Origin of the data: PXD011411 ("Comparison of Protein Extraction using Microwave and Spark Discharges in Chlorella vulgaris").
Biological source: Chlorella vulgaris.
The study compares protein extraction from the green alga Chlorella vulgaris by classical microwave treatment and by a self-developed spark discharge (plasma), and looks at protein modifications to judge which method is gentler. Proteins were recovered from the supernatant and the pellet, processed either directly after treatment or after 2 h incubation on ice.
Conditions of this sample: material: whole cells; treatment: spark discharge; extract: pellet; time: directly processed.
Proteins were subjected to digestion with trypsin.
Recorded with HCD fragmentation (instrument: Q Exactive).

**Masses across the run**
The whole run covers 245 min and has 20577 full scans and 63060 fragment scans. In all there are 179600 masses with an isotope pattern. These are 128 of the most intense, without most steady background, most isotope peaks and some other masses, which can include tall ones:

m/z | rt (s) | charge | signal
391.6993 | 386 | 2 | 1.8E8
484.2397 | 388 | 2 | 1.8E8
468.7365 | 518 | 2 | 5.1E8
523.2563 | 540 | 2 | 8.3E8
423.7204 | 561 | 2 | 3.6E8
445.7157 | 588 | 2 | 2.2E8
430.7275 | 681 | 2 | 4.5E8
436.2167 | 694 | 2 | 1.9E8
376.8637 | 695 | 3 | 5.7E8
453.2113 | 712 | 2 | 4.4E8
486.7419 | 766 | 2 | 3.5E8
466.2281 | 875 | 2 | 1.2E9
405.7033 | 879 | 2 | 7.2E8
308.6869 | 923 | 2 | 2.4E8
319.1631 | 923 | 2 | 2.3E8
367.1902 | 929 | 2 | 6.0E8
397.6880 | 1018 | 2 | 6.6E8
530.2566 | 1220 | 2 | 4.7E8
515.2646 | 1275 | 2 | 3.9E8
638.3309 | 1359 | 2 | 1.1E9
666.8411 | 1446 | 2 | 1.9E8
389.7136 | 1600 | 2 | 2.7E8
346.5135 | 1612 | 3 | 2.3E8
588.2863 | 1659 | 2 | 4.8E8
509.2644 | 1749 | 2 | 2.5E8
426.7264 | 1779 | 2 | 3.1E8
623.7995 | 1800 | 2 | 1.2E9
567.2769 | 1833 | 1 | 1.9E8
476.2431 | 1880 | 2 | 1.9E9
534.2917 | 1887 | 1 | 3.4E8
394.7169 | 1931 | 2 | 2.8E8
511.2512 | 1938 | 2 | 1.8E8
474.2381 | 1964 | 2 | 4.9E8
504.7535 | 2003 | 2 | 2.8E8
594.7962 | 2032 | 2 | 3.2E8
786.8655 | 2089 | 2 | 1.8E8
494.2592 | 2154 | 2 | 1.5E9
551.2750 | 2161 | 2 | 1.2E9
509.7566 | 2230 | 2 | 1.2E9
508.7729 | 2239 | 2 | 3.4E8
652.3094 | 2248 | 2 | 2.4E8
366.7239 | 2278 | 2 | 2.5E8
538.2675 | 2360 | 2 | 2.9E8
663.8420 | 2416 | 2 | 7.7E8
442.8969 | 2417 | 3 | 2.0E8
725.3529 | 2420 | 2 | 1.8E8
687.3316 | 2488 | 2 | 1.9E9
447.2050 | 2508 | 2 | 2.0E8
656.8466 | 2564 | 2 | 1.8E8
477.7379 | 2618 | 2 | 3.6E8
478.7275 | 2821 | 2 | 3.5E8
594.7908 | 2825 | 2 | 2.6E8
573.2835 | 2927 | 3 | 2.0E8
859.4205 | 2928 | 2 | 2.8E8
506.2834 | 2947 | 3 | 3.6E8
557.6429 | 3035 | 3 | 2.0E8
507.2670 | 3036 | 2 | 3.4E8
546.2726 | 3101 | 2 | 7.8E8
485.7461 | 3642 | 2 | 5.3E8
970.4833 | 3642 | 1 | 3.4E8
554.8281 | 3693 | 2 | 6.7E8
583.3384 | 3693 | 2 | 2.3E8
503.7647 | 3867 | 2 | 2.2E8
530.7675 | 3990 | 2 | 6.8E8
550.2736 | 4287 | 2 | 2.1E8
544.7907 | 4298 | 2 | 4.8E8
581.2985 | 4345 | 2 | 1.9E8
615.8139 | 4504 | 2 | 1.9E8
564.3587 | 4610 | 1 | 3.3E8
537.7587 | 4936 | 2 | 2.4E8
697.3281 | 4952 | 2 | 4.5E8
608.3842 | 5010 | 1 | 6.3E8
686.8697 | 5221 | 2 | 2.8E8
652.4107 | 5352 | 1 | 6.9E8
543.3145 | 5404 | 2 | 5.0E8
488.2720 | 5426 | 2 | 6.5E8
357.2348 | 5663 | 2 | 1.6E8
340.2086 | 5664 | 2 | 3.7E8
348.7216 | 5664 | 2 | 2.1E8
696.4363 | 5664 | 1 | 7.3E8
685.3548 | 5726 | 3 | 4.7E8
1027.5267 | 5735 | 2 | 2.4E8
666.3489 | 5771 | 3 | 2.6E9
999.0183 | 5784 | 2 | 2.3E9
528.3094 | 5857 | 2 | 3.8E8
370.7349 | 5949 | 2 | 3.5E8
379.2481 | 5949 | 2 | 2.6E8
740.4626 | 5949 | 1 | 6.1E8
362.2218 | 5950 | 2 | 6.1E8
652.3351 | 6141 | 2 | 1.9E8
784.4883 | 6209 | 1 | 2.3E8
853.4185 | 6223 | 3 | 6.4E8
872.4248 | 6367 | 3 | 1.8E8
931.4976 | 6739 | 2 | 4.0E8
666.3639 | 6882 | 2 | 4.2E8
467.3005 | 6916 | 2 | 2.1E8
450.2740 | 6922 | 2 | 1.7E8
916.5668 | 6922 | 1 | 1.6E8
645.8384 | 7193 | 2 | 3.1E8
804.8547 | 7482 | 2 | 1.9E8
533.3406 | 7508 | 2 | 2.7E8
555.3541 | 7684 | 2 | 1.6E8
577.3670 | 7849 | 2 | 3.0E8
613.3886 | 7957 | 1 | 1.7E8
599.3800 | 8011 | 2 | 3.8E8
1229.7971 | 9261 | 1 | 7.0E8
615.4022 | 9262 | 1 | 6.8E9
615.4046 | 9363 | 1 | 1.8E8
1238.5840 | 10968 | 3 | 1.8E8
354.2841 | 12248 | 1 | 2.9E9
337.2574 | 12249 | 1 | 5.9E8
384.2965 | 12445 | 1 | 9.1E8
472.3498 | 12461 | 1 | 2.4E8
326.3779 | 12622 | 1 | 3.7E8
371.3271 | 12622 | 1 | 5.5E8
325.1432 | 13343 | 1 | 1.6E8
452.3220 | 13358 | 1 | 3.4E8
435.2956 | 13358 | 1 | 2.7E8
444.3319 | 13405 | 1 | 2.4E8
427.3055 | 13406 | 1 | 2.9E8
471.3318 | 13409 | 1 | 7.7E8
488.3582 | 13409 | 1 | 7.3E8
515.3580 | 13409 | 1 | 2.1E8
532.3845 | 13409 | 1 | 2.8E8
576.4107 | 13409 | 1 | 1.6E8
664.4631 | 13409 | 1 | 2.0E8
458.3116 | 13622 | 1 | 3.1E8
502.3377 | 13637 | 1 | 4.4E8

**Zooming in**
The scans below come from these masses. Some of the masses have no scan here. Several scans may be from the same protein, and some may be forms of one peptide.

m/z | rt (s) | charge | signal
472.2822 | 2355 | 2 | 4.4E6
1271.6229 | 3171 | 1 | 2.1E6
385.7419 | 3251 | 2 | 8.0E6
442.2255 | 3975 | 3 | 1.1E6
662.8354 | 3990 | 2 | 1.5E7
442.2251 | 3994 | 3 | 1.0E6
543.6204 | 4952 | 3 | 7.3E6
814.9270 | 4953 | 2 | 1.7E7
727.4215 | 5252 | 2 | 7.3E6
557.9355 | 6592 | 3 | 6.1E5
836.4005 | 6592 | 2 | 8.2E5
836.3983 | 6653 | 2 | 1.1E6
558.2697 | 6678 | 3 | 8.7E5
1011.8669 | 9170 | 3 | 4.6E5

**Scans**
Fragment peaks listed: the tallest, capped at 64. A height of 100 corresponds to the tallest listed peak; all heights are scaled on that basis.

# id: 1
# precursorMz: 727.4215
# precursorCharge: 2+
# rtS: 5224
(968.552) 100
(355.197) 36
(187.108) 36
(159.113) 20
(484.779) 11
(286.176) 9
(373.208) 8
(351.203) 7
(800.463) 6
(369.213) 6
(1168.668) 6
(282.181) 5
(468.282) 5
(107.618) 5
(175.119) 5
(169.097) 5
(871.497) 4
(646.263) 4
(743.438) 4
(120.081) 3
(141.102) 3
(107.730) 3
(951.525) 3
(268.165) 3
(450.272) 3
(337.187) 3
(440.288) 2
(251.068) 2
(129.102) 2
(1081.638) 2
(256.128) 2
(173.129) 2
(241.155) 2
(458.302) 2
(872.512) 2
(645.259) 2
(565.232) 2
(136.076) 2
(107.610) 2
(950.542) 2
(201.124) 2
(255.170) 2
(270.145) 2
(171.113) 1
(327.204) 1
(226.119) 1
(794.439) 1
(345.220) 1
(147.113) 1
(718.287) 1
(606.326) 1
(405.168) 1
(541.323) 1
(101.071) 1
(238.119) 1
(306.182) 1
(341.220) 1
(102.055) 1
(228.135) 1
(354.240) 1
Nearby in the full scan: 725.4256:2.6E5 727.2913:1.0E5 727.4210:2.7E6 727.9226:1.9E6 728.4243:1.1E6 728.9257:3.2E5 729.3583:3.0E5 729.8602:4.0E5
Proposed peptides:
1) SVVSIPAGPTSIAVR (confidence 99%)
From: Fructose-bisphosphate aldolase (D9Q98_002570, A0A9D4TTS5)
Fragment ions:
159.113,a(2)
169.097,b(2)-H2O
171.113,int AV
173.129,int SI-CO
175.119,y(1)
187.108,b(2)
201.124,int SI
226.119,int PAG
238.119,int GPT-H2O
256.128,int GPT
268.165,b(3)-H2O
282.181,int IPA
286.176,b(3)
345.220,y(3)
355.197,b(4)-H2O
369.213,int SIPA
373.208,b(4)
468.282,b(5)-H2O
484.779,y(10)++
541.323,y(11)++
743.438,y(7)
800.463,y(8)
871.497,y(9)
950.542,y(10)-H2O
951.525,y(10)-NH3
968.552,y(10)
1081.638,y(11)
1168.668,y(12)

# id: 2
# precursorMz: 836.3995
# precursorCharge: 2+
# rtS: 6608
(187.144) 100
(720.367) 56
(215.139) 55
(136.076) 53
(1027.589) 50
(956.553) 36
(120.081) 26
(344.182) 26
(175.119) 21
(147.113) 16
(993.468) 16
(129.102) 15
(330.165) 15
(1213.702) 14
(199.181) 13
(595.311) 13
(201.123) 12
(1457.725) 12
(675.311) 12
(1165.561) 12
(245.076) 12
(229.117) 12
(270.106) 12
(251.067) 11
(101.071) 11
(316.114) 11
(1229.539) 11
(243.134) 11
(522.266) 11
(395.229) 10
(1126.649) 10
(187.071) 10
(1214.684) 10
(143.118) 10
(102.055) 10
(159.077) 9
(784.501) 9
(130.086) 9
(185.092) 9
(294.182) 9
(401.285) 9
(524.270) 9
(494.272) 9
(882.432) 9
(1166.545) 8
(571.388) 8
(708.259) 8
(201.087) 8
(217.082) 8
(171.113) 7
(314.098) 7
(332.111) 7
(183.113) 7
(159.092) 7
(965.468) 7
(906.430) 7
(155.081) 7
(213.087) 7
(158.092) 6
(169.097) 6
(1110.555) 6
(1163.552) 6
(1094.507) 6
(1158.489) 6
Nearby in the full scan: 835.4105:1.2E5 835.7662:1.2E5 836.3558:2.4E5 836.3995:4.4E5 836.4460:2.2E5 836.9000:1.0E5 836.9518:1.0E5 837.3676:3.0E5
Proposed peptides:
1) TLEVAEM(ox)TWAETFK (confidence 99%)
From: Fructose-bisphosphate aldolase (D9Q98_002570, A0A9D4TTS5)
Fragment ions:
102.055,imm(E)
120.081,imm(F)
129.102,y(1)-H2O
130.086,y(1)-NH3
147.113,y(1)
159.092,imm(W)
187.144,a(2)
215.139,b(2)
294.182,y(2)
344.182,b(3)
395.229,y(3)
524.270,y(4)
595.311,y(5)
882.432,y(7)
965.468,y(8)-CH4SO
1094.507,y(9)-CH4SO
1229.539,y(10)

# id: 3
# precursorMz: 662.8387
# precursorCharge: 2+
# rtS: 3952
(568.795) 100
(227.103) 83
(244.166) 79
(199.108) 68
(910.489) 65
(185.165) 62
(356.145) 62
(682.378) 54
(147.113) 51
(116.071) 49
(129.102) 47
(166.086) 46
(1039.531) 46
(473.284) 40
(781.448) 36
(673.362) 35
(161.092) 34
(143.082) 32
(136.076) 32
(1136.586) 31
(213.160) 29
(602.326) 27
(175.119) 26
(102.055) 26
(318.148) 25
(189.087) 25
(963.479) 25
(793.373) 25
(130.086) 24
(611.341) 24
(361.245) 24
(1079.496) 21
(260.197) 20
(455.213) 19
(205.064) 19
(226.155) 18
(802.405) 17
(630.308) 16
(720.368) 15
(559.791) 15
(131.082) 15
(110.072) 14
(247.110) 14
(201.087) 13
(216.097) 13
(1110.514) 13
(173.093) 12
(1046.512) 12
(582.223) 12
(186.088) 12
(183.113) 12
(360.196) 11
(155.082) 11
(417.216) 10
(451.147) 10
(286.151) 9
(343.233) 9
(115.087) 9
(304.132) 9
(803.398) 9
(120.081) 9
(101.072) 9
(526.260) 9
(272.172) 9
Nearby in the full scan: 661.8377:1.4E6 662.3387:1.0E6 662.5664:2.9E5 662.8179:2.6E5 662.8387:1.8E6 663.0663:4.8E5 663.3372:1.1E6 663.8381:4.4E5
Proposed peptides:
1) STPEEVASYTLK (confidence 90%)
From: Fructose-bisphosphate aldolase (D9Q98_002570, A0A9D4TTS5)
Fragment ions:
102.055,imm(E)
129.102,y(1)-H2O
130.086,y(1)-NH3
136.076,imm(Y)
147.113,y(1)
161.092,a(2)
189.087,b(2)
260.197,y(2)
343.233,y(3)-H2O
356.145,int PEE
361.245,y(3)
455.213,int PEEV
559.791,y(10)-H2O++
568.795,y(10)++
611.341,y(5)
682.378,y(6)
781.448,y(7)
910.489,y(8)
1039.531,y(9)
1136.586,y(10)

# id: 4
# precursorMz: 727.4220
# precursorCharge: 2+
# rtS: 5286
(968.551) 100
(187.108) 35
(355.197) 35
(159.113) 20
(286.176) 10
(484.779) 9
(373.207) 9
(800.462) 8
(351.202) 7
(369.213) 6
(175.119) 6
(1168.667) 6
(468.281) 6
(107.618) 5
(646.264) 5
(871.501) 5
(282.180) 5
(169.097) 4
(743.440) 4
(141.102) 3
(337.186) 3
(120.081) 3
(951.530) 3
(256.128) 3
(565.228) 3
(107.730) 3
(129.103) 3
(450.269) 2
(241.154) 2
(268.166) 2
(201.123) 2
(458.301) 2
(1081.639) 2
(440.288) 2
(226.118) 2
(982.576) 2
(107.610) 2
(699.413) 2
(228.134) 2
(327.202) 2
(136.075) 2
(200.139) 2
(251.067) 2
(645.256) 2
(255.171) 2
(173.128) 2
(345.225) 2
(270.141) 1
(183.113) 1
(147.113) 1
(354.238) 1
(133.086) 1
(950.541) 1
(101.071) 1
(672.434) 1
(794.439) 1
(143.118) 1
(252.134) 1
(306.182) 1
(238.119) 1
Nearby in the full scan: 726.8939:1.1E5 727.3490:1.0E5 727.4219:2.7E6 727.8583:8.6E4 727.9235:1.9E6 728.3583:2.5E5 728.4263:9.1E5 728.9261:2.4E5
The same precursor as scan 1. Recurring here: that scan's y(3), y(7), y(8), y(9), y(10), y(10)++, y(11) and y(12).
Proposed peptides:
1) SVVSIPAGPTSIAVR (confidence 99%)
From: Fructose-bisphosphate aldolase (D9Q98_002570, A0A9D4TTS5)
Fragment ions:
159.113,a(2)
169.097,b(2)-H2O
173.128,int SI-CO
175.119,y(1)
183.113,int SI-H2O
187.108,b(2)
201.123,int SI
226.118,int PAG
238.119,int GPT-H2O
256.128,int GPT
268.166,b(3)-H2O
282.180,int IPA
286.176,b(3)
345.225,y(3)
355.197,b(4)-H2O
369.213,int SIPA
373.207,b(4)
468.281,b(5)-H2O
484.779,y(10)++
743.440,y(7)
800.462,y(8)
871.501,y(9)
950.541,y(10)-H2O
951.530,y(10)-NH3
968.551,y(10)
1081.639,y(11)
1168.667,y(12)

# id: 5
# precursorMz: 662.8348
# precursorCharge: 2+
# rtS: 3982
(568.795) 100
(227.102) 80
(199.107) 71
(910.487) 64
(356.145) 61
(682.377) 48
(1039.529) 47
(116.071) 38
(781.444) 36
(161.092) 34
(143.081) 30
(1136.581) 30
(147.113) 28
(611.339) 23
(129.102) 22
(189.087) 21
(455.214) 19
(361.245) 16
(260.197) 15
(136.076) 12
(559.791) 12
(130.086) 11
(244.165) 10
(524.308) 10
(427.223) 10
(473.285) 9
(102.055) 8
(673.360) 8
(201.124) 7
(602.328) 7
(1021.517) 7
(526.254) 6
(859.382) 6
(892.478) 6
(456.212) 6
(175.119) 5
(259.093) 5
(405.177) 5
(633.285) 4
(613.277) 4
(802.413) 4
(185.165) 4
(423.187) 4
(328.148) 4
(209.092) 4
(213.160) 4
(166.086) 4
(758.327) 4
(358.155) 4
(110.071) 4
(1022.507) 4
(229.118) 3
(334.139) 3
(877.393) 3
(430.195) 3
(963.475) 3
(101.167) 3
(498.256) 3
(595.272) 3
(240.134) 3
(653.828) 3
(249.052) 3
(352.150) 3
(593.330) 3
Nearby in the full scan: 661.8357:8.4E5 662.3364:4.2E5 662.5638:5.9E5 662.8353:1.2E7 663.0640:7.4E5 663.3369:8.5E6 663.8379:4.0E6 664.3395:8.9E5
Same precursor as scan 3. Shared peaks include that scan's y(3), y(5), y(6), y(7), y(8), y(9), y(10) and y(10)++.
Proposed peptides:
1) STPEEVASYTLK (confidence 99%)
From: Fructose-bisphosphate aldolase (D9Q98_002570, A0A9D4TTS5)
Fragment ions:
102.055,imm(E)
129.102,y(1)-H2O
130.086,y(1)-NH3
136.076,imm(Y)
147.113,y(1)
161.092,a(2)
189.087,b(2)
199.107,int TP
201.124,int EV-CO
209.092,int PE-H2O
227.102,int PE
229.118,int EV
259.093,int EE
260.197,y(2)
328.148,int TPE
334.139,int SYT-H2O
352.150,int SYT
356.145,int PEE
361.245,y(3)
423.187,int ASYT
455.214,int PEEV
524.308,y(4)
526.254,int PEEVA
559.791,y(10)-H2O++
568.795,y(10)++
593.330,y(5)-H2O
611.339,y(5)
613.277,int PEEVAS
653.828,p-H2O++
682.377,y(6)
781.444,y(7)
892.478,y(8)-H2O
910.487,y(8)
1021.517,y(9)-H2O
1022.507,y(9)-NH3
1039.529,y(9)
1136.581,y(10)

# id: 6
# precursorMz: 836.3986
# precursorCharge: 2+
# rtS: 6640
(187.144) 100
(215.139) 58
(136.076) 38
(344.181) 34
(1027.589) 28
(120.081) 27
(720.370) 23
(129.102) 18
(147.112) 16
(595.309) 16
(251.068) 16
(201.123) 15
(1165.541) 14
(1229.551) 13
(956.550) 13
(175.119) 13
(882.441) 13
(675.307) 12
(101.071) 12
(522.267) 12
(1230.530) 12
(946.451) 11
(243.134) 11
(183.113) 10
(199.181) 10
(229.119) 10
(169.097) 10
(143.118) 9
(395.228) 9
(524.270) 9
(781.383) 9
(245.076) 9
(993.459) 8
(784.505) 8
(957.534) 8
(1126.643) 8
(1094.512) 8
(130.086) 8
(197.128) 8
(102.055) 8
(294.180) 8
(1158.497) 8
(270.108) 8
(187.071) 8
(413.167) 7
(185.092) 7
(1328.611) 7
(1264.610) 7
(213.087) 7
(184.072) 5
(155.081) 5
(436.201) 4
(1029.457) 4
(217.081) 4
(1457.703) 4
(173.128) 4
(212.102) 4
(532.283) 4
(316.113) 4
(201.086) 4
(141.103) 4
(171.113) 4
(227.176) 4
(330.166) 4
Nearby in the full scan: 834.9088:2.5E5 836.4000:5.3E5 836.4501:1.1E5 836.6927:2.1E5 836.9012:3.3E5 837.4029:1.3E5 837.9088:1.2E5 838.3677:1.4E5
The same precursor as scan 2. The peaks in common include that scan's b(3), y(1), y(2), y(3), y(4), y(5), y(7) and y(10).
Proposed peptides:
1) TLEVAEM(ox)TWAETFK (confidence 99%)
From: Fructose-bisphosphate aldolase (D9Q98_002570, A0A9D4TTS5)
Fragment ions:
102.055,imm(E)
120.081,imm(F)
129.102,y(1)-H2O
130.086,y(1)-NH3
143.118,int VA-CO
147.112,y(1)
171.113,int VA
187.144,a(2)
197.128,b(2)-H2O
201.086,int AE
201.123,int EV-CO
215.139,b(2)
229.119,int EV
243.134,int LE
294.180,y(2)
344.181,b(3)
395.228,y(3)
524.270,y(4)
595.309,y(5)
781.383,y(6)
882.441,y(7)
1029.457,y(8)
1094.512,y(9)-CH4SO
1158.497,y(9)
1229.551,y(10)
1264.610,y(11)-CH4SO
1328.611,y(11)

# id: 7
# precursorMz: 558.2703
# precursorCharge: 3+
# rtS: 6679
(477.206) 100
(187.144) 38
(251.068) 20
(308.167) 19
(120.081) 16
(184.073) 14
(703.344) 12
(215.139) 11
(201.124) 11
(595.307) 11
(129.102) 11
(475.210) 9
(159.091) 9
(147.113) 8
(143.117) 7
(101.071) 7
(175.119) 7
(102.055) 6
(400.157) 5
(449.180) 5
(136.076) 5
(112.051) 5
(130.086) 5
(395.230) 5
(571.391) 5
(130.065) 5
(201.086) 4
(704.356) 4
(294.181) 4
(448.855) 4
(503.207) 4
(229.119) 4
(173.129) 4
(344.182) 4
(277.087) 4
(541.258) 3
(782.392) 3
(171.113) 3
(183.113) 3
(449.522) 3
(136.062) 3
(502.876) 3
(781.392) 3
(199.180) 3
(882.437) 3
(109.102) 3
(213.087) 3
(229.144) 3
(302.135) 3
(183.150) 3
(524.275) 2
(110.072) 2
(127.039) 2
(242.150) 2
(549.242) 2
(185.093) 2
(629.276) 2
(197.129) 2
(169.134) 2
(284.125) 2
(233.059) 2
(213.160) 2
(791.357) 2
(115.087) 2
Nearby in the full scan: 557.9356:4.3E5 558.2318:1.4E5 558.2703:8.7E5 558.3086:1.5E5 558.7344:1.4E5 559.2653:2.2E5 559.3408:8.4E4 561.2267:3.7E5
Proposed peptides:
1) TLEVAEM(ox)TWAETFK with an M+1 precursor (confidence 99%)
From: Fructose-bisphosphate aldolase (D9Q98_002570, A0A9D4TTS5)
Fragment ions:
102.055,imm(E)
120.081,imm(F)
129.102,y(1)-H2O
130.086,y(1)-NH3
147.113,y(1)
159.091,imm(W)
187.144,a(2)
197.129,b(2)-H2O
215.139,b(2)
284.125,int AET-H2O
294.181,y(2)
302.135,int AET
344.182,b(3)
395.230,y(3)
524.275,y(4)
595.307,y(5)
781.392,y(6)
782.392,y(6) M+1
882.437,y(7)

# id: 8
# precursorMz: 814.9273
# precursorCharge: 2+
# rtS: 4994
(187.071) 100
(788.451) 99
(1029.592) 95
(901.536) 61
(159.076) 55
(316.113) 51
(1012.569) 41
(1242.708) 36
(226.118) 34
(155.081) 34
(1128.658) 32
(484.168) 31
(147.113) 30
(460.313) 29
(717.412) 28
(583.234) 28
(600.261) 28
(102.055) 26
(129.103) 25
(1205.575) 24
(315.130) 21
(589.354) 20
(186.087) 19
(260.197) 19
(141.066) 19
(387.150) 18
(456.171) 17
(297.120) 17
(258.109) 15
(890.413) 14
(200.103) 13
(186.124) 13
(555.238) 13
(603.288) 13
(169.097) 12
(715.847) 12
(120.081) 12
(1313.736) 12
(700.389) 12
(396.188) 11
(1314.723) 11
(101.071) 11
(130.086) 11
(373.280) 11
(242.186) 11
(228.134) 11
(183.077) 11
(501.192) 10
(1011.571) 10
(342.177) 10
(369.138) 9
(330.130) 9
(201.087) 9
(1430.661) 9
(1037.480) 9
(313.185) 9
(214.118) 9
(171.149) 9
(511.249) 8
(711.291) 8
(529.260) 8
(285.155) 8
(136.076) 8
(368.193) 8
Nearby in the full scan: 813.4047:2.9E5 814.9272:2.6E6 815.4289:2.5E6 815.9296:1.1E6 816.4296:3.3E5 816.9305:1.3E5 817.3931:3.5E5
Proposed peptides:
1) GEEANVQIAQESLLK (confidence 99%)
From: Fructose-bisphosphate aldolase (D9Q98_002570, A0A9D4TTS5)
Fragment ions:
101.071,imm(Q)
102.055,imm(E)
129.103,y(1)-H2O
130.086,y(1)-NH3
147.113,y(1)
159.076,a(2)
183.077,int EA-H2O
186.087,int AN
186.124,int NV-CO
187.071,b(2)
200.103,int AQ
201.087,int EA
214.118,int NV
228.134,int VQ
242.186,y(2)-H2O
258.109,int QE
260.197,y(2)
285.155,int ANV
297.120,int EAN-H2O
313.185,int QIA
315.130,int EAN
316.113,b(3)
330.130,int EEA
342.177,int NVQ
369.138,b(4)-H2O
373.280,y(3)
387.150,b(4)
460.313,y(4)
484.168,b(5)-NH3
501.192,b(5)
583.234,b(6)-NH3
589.354,y(5)
600.261,b(6)
700.389,y(6)-NH3
711.291,b(7)-NH3
717.412,y(6)
788.451,y(7)
901.536,y(8)
1012.569,y(9)-NH3
1029.592,y(9)
1128.658,y(10)
1242.708,y(11)
1313.736,y(12)

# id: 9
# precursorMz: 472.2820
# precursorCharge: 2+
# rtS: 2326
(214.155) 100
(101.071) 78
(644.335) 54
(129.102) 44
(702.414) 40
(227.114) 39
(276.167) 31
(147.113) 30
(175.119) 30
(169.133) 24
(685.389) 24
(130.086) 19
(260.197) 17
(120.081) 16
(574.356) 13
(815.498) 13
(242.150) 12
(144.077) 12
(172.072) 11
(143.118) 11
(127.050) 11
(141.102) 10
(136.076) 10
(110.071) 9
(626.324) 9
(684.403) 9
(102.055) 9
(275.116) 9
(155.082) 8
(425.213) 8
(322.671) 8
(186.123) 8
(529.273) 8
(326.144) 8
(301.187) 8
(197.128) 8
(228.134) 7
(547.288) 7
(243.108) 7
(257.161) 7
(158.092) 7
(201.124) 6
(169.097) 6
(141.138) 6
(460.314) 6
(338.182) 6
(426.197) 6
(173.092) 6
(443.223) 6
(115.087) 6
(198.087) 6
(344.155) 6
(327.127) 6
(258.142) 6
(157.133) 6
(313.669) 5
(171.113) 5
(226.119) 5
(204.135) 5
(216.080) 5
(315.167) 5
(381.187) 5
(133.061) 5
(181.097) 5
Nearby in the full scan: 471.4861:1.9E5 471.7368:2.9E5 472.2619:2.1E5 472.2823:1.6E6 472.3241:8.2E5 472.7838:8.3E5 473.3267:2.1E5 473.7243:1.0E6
Proposed peptides:
1) (cam)-ALQNTVLK (confidence 80%)
2) none of these (confidence 20%)
From: Fructose-bisphosphate aldolase (D9Q98_002570, A0A9D4TTS5), if the peptide is right
Fragment ions:
101.071,a(1)
129.102,y(1)-H2O
130.086,y(1)-NH3
147.113,y(1)
214.155,a(2)
242.150,b(2)
260.197,y(2)
315.167,int NTV
326.144,int QNT-H2O
344.155,int QNT
443.223,int QNTV
460.314,y(4)
574.356,y(5)
684.403,y(6)-H2O
685.389,y(6)-NH3
702.414,y(6)
815.498,y(7)

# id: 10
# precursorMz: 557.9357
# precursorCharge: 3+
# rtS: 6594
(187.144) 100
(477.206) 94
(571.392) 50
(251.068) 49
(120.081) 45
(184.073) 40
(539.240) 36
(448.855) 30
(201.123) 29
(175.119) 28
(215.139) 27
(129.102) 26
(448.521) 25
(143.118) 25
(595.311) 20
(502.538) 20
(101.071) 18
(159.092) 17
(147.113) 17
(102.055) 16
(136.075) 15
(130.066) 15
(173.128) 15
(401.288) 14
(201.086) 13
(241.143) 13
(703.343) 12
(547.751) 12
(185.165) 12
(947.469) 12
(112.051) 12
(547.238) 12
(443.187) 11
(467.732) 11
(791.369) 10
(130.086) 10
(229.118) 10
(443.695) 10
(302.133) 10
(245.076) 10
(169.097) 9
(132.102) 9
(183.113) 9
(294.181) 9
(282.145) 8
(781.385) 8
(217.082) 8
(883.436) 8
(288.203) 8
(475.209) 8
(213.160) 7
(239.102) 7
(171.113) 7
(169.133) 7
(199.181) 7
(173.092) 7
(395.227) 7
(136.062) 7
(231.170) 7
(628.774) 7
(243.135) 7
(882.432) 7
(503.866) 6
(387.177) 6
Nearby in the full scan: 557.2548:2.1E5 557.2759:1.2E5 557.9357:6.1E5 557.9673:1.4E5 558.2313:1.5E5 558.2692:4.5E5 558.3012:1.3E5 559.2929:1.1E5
Same neutral mass as scan 2, at another charge and at about the same time. Recurring here: that scan's b(2), y(1), y(2), y(3), y(5) and y(7).
Proposed peptides:
1) TLEVAEM(ox)TWAETFK (confidence 99%)
From: Fructose-bisphosphate aldolase (D9Q98_002570, A0A9D4TTS5)
Fragment ions:
102.055,imm(E)
120.081,imm(F)
129.102,y(1)-H2O
130.086,y(1)-NH3
147.113,y(1)
159.092,imm(W)
187.144,a(2)
215.139,b(2)
294.181,y(2)
302.133,int AET
395.227,y(3)
595.311,y(5)
781.385,y(6)
882.432,y(7)

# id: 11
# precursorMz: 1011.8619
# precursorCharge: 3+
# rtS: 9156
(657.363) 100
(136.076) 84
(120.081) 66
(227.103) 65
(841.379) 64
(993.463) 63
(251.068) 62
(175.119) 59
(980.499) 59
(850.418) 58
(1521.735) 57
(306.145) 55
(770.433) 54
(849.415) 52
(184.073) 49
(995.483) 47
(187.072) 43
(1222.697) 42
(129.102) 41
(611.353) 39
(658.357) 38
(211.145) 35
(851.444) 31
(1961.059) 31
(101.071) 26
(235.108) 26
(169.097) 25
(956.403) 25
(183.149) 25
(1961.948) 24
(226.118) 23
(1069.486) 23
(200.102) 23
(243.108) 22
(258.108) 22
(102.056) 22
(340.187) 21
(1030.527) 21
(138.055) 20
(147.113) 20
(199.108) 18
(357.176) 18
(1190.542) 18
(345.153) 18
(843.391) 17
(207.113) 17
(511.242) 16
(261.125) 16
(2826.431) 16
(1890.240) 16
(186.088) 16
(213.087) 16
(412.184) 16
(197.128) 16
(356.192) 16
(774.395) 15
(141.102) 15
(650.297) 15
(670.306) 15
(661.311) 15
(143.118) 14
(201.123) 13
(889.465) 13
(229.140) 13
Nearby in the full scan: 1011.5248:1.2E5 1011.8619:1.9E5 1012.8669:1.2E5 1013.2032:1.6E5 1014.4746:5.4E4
Proposed peptides:
1) YAAIAQNAGLVPIVEPEILLDGEHDIDR with an M+2 precursor (confidence 75%)
2) YAAIAQN(deam)AGLVPIVEPEILLDGEHDIDR with an M+1 precursor (confidence 10%)
3) none of these (confidence 15%)
A deamidated peptide is hard to tell from a heavier isotope of the unmodified one.
From: Fructose-bisphosphate aldolase (D9Q98_002570, A0A9D4TTS5)
Fragment ions under the best match:
101.071,imm(Q)
102.056,imm(E)
136.076,imm(Y)
175.119,y(1)
207.113,a(2)
235.108,b(2)
243.108,int NAG
306.145,b(3)
340.187,int PEI
356.192,int NAGL
412.184,y(7)-H2O++
841.379,y(7)
843.391,b(9)-NH3
956.403,y(8)
980.499,y(17)++
1069.486,y(9)
1521.735,y(13)

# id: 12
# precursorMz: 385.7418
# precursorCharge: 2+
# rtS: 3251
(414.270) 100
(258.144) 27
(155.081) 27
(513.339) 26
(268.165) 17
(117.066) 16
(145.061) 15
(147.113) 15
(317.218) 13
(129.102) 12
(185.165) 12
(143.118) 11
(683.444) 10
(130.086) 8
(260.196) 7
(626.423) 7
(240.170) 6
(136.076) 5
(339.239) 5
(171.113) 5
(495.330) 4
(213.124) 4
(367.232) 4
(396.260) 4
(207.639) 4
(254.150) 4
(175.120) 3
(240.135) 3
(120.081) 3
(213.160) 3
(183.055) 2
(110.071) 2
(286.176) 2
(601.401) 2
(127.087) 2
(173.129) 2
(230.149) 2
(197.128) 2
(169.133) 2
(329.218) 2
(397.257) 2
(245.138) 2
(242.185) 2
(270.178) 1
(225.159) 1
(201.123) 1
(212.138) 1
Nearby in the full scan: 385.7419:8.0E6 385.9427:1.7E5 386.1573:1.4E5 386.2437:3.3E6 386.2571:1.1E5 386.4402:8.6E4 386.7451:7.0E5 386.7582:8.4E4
Proposed peptides:
1) SGLVPGIK (confidence 99%)
From: Fructose-bisphosphate aldolase (D9Q98_002570, A0A9D4TTS5)
Fragment ions:
117.066,a(2)
127.087,int PG-CO
129.102,y(1)-H2O
130.086,y(1)-NH3
143.118,int GL-CO
145.061,b(2)
147.113,y(1)
155.081,int PG
169.133,int VP-CO
171.113,int GL
185.165,int LV-CO
197.128,int VP
207.639,y(4)++
213.160,int LV
230.149,a(3)
240.135,b(3)-H2O
242.185,y(2)-H2O
254.150,int VPG
258.144,b(3)
260.196,y(2)
268.165,int PGI
317.218,y(3)
367.232,int GLVP
396.260,y(4)-H2O
414.270,y(4)
513.339,y(5)
626.423,y(6)
683.444,y(7)

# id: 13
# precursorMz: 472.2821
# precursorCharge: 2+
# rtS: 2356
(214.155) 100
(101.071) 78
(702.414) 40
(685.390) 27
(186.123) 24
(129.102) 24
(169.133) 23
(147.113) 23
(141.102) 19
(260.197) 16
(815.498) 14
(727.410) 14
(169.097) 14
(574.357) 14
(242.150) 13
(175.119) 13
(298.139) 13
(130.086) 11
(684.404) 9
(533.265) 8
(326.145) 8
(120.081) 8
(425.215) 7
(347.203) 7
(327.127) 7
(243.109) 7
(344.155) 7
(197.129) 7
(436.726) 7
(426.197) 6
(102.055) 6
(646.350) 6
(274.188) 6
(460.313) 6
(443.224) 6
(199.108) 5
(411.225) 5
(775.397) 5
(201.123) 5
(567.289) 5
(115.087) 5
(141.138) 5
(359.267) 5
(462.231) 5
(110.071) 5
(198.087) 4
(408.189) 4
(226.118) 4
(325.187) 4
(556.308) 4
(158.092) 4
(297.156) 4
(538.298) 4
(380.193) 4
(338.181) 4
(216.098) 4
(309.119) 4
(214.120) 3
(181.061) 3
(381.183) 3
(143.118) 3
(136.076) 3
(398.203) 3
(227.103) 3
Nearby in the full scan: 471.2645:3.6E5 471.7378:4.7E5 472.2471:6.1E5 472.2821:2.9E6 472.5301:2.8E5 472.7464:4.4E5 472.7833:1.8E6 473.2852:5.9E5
Proposed peptides:
1) (cam)-ALQNTVLK (confidence 80%)
2) none of these (confidence 20%)
From: Fructose-bisphosphate aldolase (D9Q98_002570, A0A9D4TTS5), if the peptide is right
Fragment ions:
101.071,a(1)
129.102,y(1)-H2O
130.086,y(1)-NH3
147.113,y(1)
198.087,int NT-H2O
201.123,int TV
214.155,a(2)
216.098,int NT
242.150,b(2)
243.109,int QN
260.197,y(2)
326.145,int QNT-H2O
344.155,int QNT
359.267,y(3)
443.224,int QNTV
460.313,y(4)
567.289,b(5)-H2O
574.357,y(5)
684.404,y(6)-H2O
685.390,y(6)-NH3
702.414,y(6)
815.498,y(7)

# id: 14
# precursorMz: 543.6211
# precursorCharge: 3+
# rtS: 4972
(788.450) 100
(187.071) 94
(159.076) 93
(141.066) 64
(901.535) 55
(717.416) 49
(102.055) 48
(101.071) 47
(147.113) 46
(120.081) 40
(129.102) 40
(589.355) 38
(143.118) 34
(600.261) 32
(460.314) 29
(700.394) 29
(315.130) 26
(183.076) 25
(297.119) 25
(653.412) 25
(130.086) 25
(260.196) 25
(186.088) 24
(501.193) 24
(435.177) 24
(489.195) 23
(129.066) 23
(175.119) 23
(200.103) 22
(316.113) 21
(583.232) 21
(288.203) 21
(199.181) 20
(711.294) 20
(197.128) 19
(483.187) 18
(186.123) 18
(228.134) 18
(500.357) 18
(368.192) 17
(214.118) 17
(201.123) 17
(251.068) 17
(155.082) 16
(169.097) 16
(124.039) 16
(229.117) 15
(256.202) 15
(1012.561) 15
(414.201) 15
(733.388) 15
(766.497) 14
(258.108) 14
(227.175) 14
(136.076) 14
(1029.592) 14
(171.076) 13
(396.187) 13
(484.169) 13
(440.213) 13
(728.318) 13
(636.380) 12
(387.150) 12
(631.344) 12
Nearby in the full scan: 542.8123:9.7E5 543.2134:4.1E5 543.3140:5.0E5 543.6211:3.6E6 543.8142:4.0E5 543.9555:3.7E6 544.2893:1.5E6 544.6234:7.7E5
The same neutral mass as scan 8, in a different charge state and at about the same time. Shared peaks include that scan's y(1), y(2), y(4), y(5), y(6), y(7), y(8) and y(9).
Proposed peptides:
1) GEEANVQIAQESLLK (confidence 99%)
From: Fructose-bisphosphate aldolase (D9Q98_002570, A0A9D4TTS5)
Fragment ions:
101.071,imm(Q)
102.055,imm(E)
129.102,y(1)-H2O
130.086,y(1)-NH3
147.113,y(1)
159.076,a(2)
186.088,int AN
186.123,int NV-CO
187.071,b(2)
199.181,int LL-CO
200.103,int AQ
201.123,int SL
214.118,int NV
227.175,int LL
228.134,int VQ
258.108,int QE
260.196,y(2)
297.119,int EAN-H2O
315.130,int EAN
316.113,b(3)
387.150,b(4)
414.201,int EANV
460.314,y(4)
483.187,b(5)-H2O
484.169,b(5)-NH3
501.193,b(5)
583.232,b(6)-NH3
589.355,y(5)
600.261,b(6)
711.294,b(7)-NH3
717.416,y(6)
728.318,b(7)
788.450,y(7)
901.535,y(8)
1012.561,y(9)-NH3
1029.592,y(9)

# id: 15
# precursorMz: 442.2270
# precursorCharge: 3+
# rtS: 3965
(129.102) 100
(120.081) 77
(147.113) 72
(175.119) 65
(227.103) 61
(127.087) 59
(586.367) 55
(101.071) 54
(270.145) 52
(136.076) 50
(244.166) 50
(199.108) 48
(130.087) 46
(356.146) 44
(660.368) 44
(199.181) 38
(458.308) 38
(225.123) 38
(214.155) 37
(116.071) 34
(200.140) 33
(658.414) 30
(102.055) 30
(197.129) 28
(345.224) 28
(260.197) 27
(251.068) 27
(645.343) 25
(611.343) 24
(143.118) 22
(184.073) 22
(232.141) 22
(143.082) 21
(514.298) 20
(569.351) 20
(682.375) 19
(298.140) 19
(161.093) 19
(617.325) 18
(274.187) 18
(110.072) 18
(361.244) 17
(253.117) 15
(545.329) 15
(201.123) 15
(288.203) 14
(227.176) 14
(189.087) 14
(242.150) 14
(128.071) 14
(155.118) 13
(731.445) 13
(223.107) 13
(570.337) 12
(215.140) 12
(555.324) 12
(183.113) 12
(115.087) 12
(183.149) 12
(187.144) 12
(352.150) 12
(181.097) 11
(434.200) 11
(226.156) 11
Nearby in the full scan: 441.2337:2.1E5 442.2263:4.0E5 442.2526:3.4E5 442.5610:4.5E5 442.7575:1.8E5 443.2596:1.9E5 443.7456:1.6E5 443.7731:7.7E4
Same neutral mass as scan 3, in a different charge state and at about the same time. Recurring here: that scan's b(2), y(1), y(2), y(3), y(5) and y(6).
Proposed peptides:
1) STPEEVASYTLK (confidence 99%)
From: Fructose-bisphosphate aldolase (D9Q98_002570, A0A9D4TTS5)
Fragment ions:
102.055,imm(E)
129.102,y(1)-H2O
130.087,y(1)-NH3
136.076,imm(Y)
147.113,y(1)
161.093,a(2)
189.087,b(2)
260.197,y(2)
361.244,y(3)
611.343,y(5)
682.375,y(6)

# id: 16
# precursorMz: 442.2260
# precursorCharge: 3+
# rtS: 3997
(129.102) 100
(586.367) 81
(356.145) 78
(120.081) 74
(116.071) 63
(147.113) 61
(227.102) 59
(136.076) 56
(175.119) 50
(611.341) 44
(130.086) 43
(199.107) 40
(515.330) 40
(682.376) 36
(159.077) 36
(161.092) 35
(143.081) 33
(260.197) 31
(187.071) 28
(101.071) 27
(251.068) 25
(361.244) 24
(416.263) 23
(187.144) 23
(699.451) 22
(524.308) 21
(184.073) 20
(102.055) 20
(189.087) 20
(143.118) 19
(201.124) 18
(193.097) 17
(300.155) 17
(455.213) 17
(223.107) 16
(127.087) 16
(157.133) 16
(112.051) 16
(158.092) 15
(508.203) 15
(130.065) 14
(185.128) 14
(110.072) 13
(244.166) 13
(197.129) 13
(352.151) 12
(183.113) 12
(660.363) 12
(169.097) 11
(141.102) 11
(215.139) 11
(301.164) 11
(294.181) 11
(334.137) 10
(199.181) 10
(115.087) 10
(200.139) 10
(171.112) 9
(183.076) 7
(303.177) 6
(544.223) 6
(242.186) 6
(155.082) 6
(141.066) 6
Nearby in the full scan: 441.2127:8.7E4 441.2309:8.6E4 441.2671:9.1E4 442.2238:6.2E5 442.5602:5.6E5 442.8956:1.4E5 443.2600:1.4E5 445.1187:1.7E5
Same neutral mass as scan 5, at another charge and at about the same time. Recurring here: scan 5's b(2), y(1), y(2), y(3), y(4), y(5) and y(6).
Proposed peptides:
1) STPEEVASYTLK (confidence 99%)
From: Fructose-bisphosphate aldolase (D9Q98_002570, A0A9D4TTS5)
Fragment ions:
102.055,imm(E)
129.102,y(1)-H2O
130.086,y(1)-NH3
136.076,imm(Y)
147.113,y(1)
161.092,a(2)
189.087,b(2)
242.186,y(2)-H2O
260.197,y(2)
300.155,int EVA
334.137,int SYT-H2O
352.151,int SYT
356.145,int PEE
361.244,y(3)
455.213,int PEEV
524.308,y(4)
544.223,b(5)
611.341,y(5)
682.376,y(6)

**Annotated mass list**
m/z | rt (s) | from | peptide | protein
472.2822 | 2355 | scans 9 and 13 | (cam)-ALQNTVLK (uncertain) | Fructose-bisphosphate aldolase (A0A9D4TTS5), if the peptide is right
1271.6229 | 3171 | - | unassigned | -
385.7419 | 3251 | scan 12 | SGLVPGIK | Fructose-bisphosphate aldolase (A0A9D4TTS5)
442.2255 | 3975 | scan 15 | STPEEVASYTLK | Fructose-bisphosphate aldolase (A0A9D4TTS5)
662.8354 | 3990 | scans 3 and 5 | STPEEVASYTLK | Fructose-bisphosphate aldolase (A0A9D4TTS5)
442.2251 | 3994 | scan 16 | STPEEVASYTLK | Fructose-bisphosphate aldolase (A0A9D4TTS5)
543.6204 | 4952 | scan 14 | GEEANVQIAQESLLK | Fructose-bisphosphate aldolase (A0A9D4TTS5)
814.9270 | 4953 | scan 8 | GEEANVQIAQESLLK | Fructose-bisphosphate aldolase (A0A9D4TTS5)
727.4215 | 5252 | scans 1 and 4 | SVVSIPAGPTSIAVR | Fructose-bisphosphate aldolase (A0A9D4TTS5)
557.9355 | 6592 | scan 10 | TLEVAEM(ox)TWAETFK | Fructose-bisphosphate aldolase (A0A9D4TTS5)
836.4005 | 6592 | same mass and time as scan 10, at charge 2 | TLEVAEM(ox)TWAETFK | Fructose-bisphosphate aldolase (A0A9D4TTS5)
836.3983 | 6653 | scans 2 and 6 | TLEVAEM(ox)TWAETFK | Fructose-bisphosphate aldolase (A0A9D4TTS5)
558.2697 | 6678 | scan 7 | TLEVAEM(ox)TWAETFK with an M+1 precursor | Fructose-bisphosphate aldolase (A0A9D4TTS5)
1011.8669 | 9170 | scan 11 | YAAIAQNAGLVPIVEPEILLDGEHDIDR with an M+2 precursor (uncertain) | Fructose-bisphosphate aldolase (A0A9D4TTS5)

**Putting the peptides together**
- Scans 1, 2, 3, 4, 5, 6, 7, 8, 10, 11, 12, 14, 15 and 16: 6 peptides of Fructose-bisphosphate aldolase (D9Q98_002570, A0A9D4TTS5). These scans cover residues 119-126, 168-182, 191-232, 261-272 and 331-345 of its 378 residues. Scans 9 and 13 may belong here too.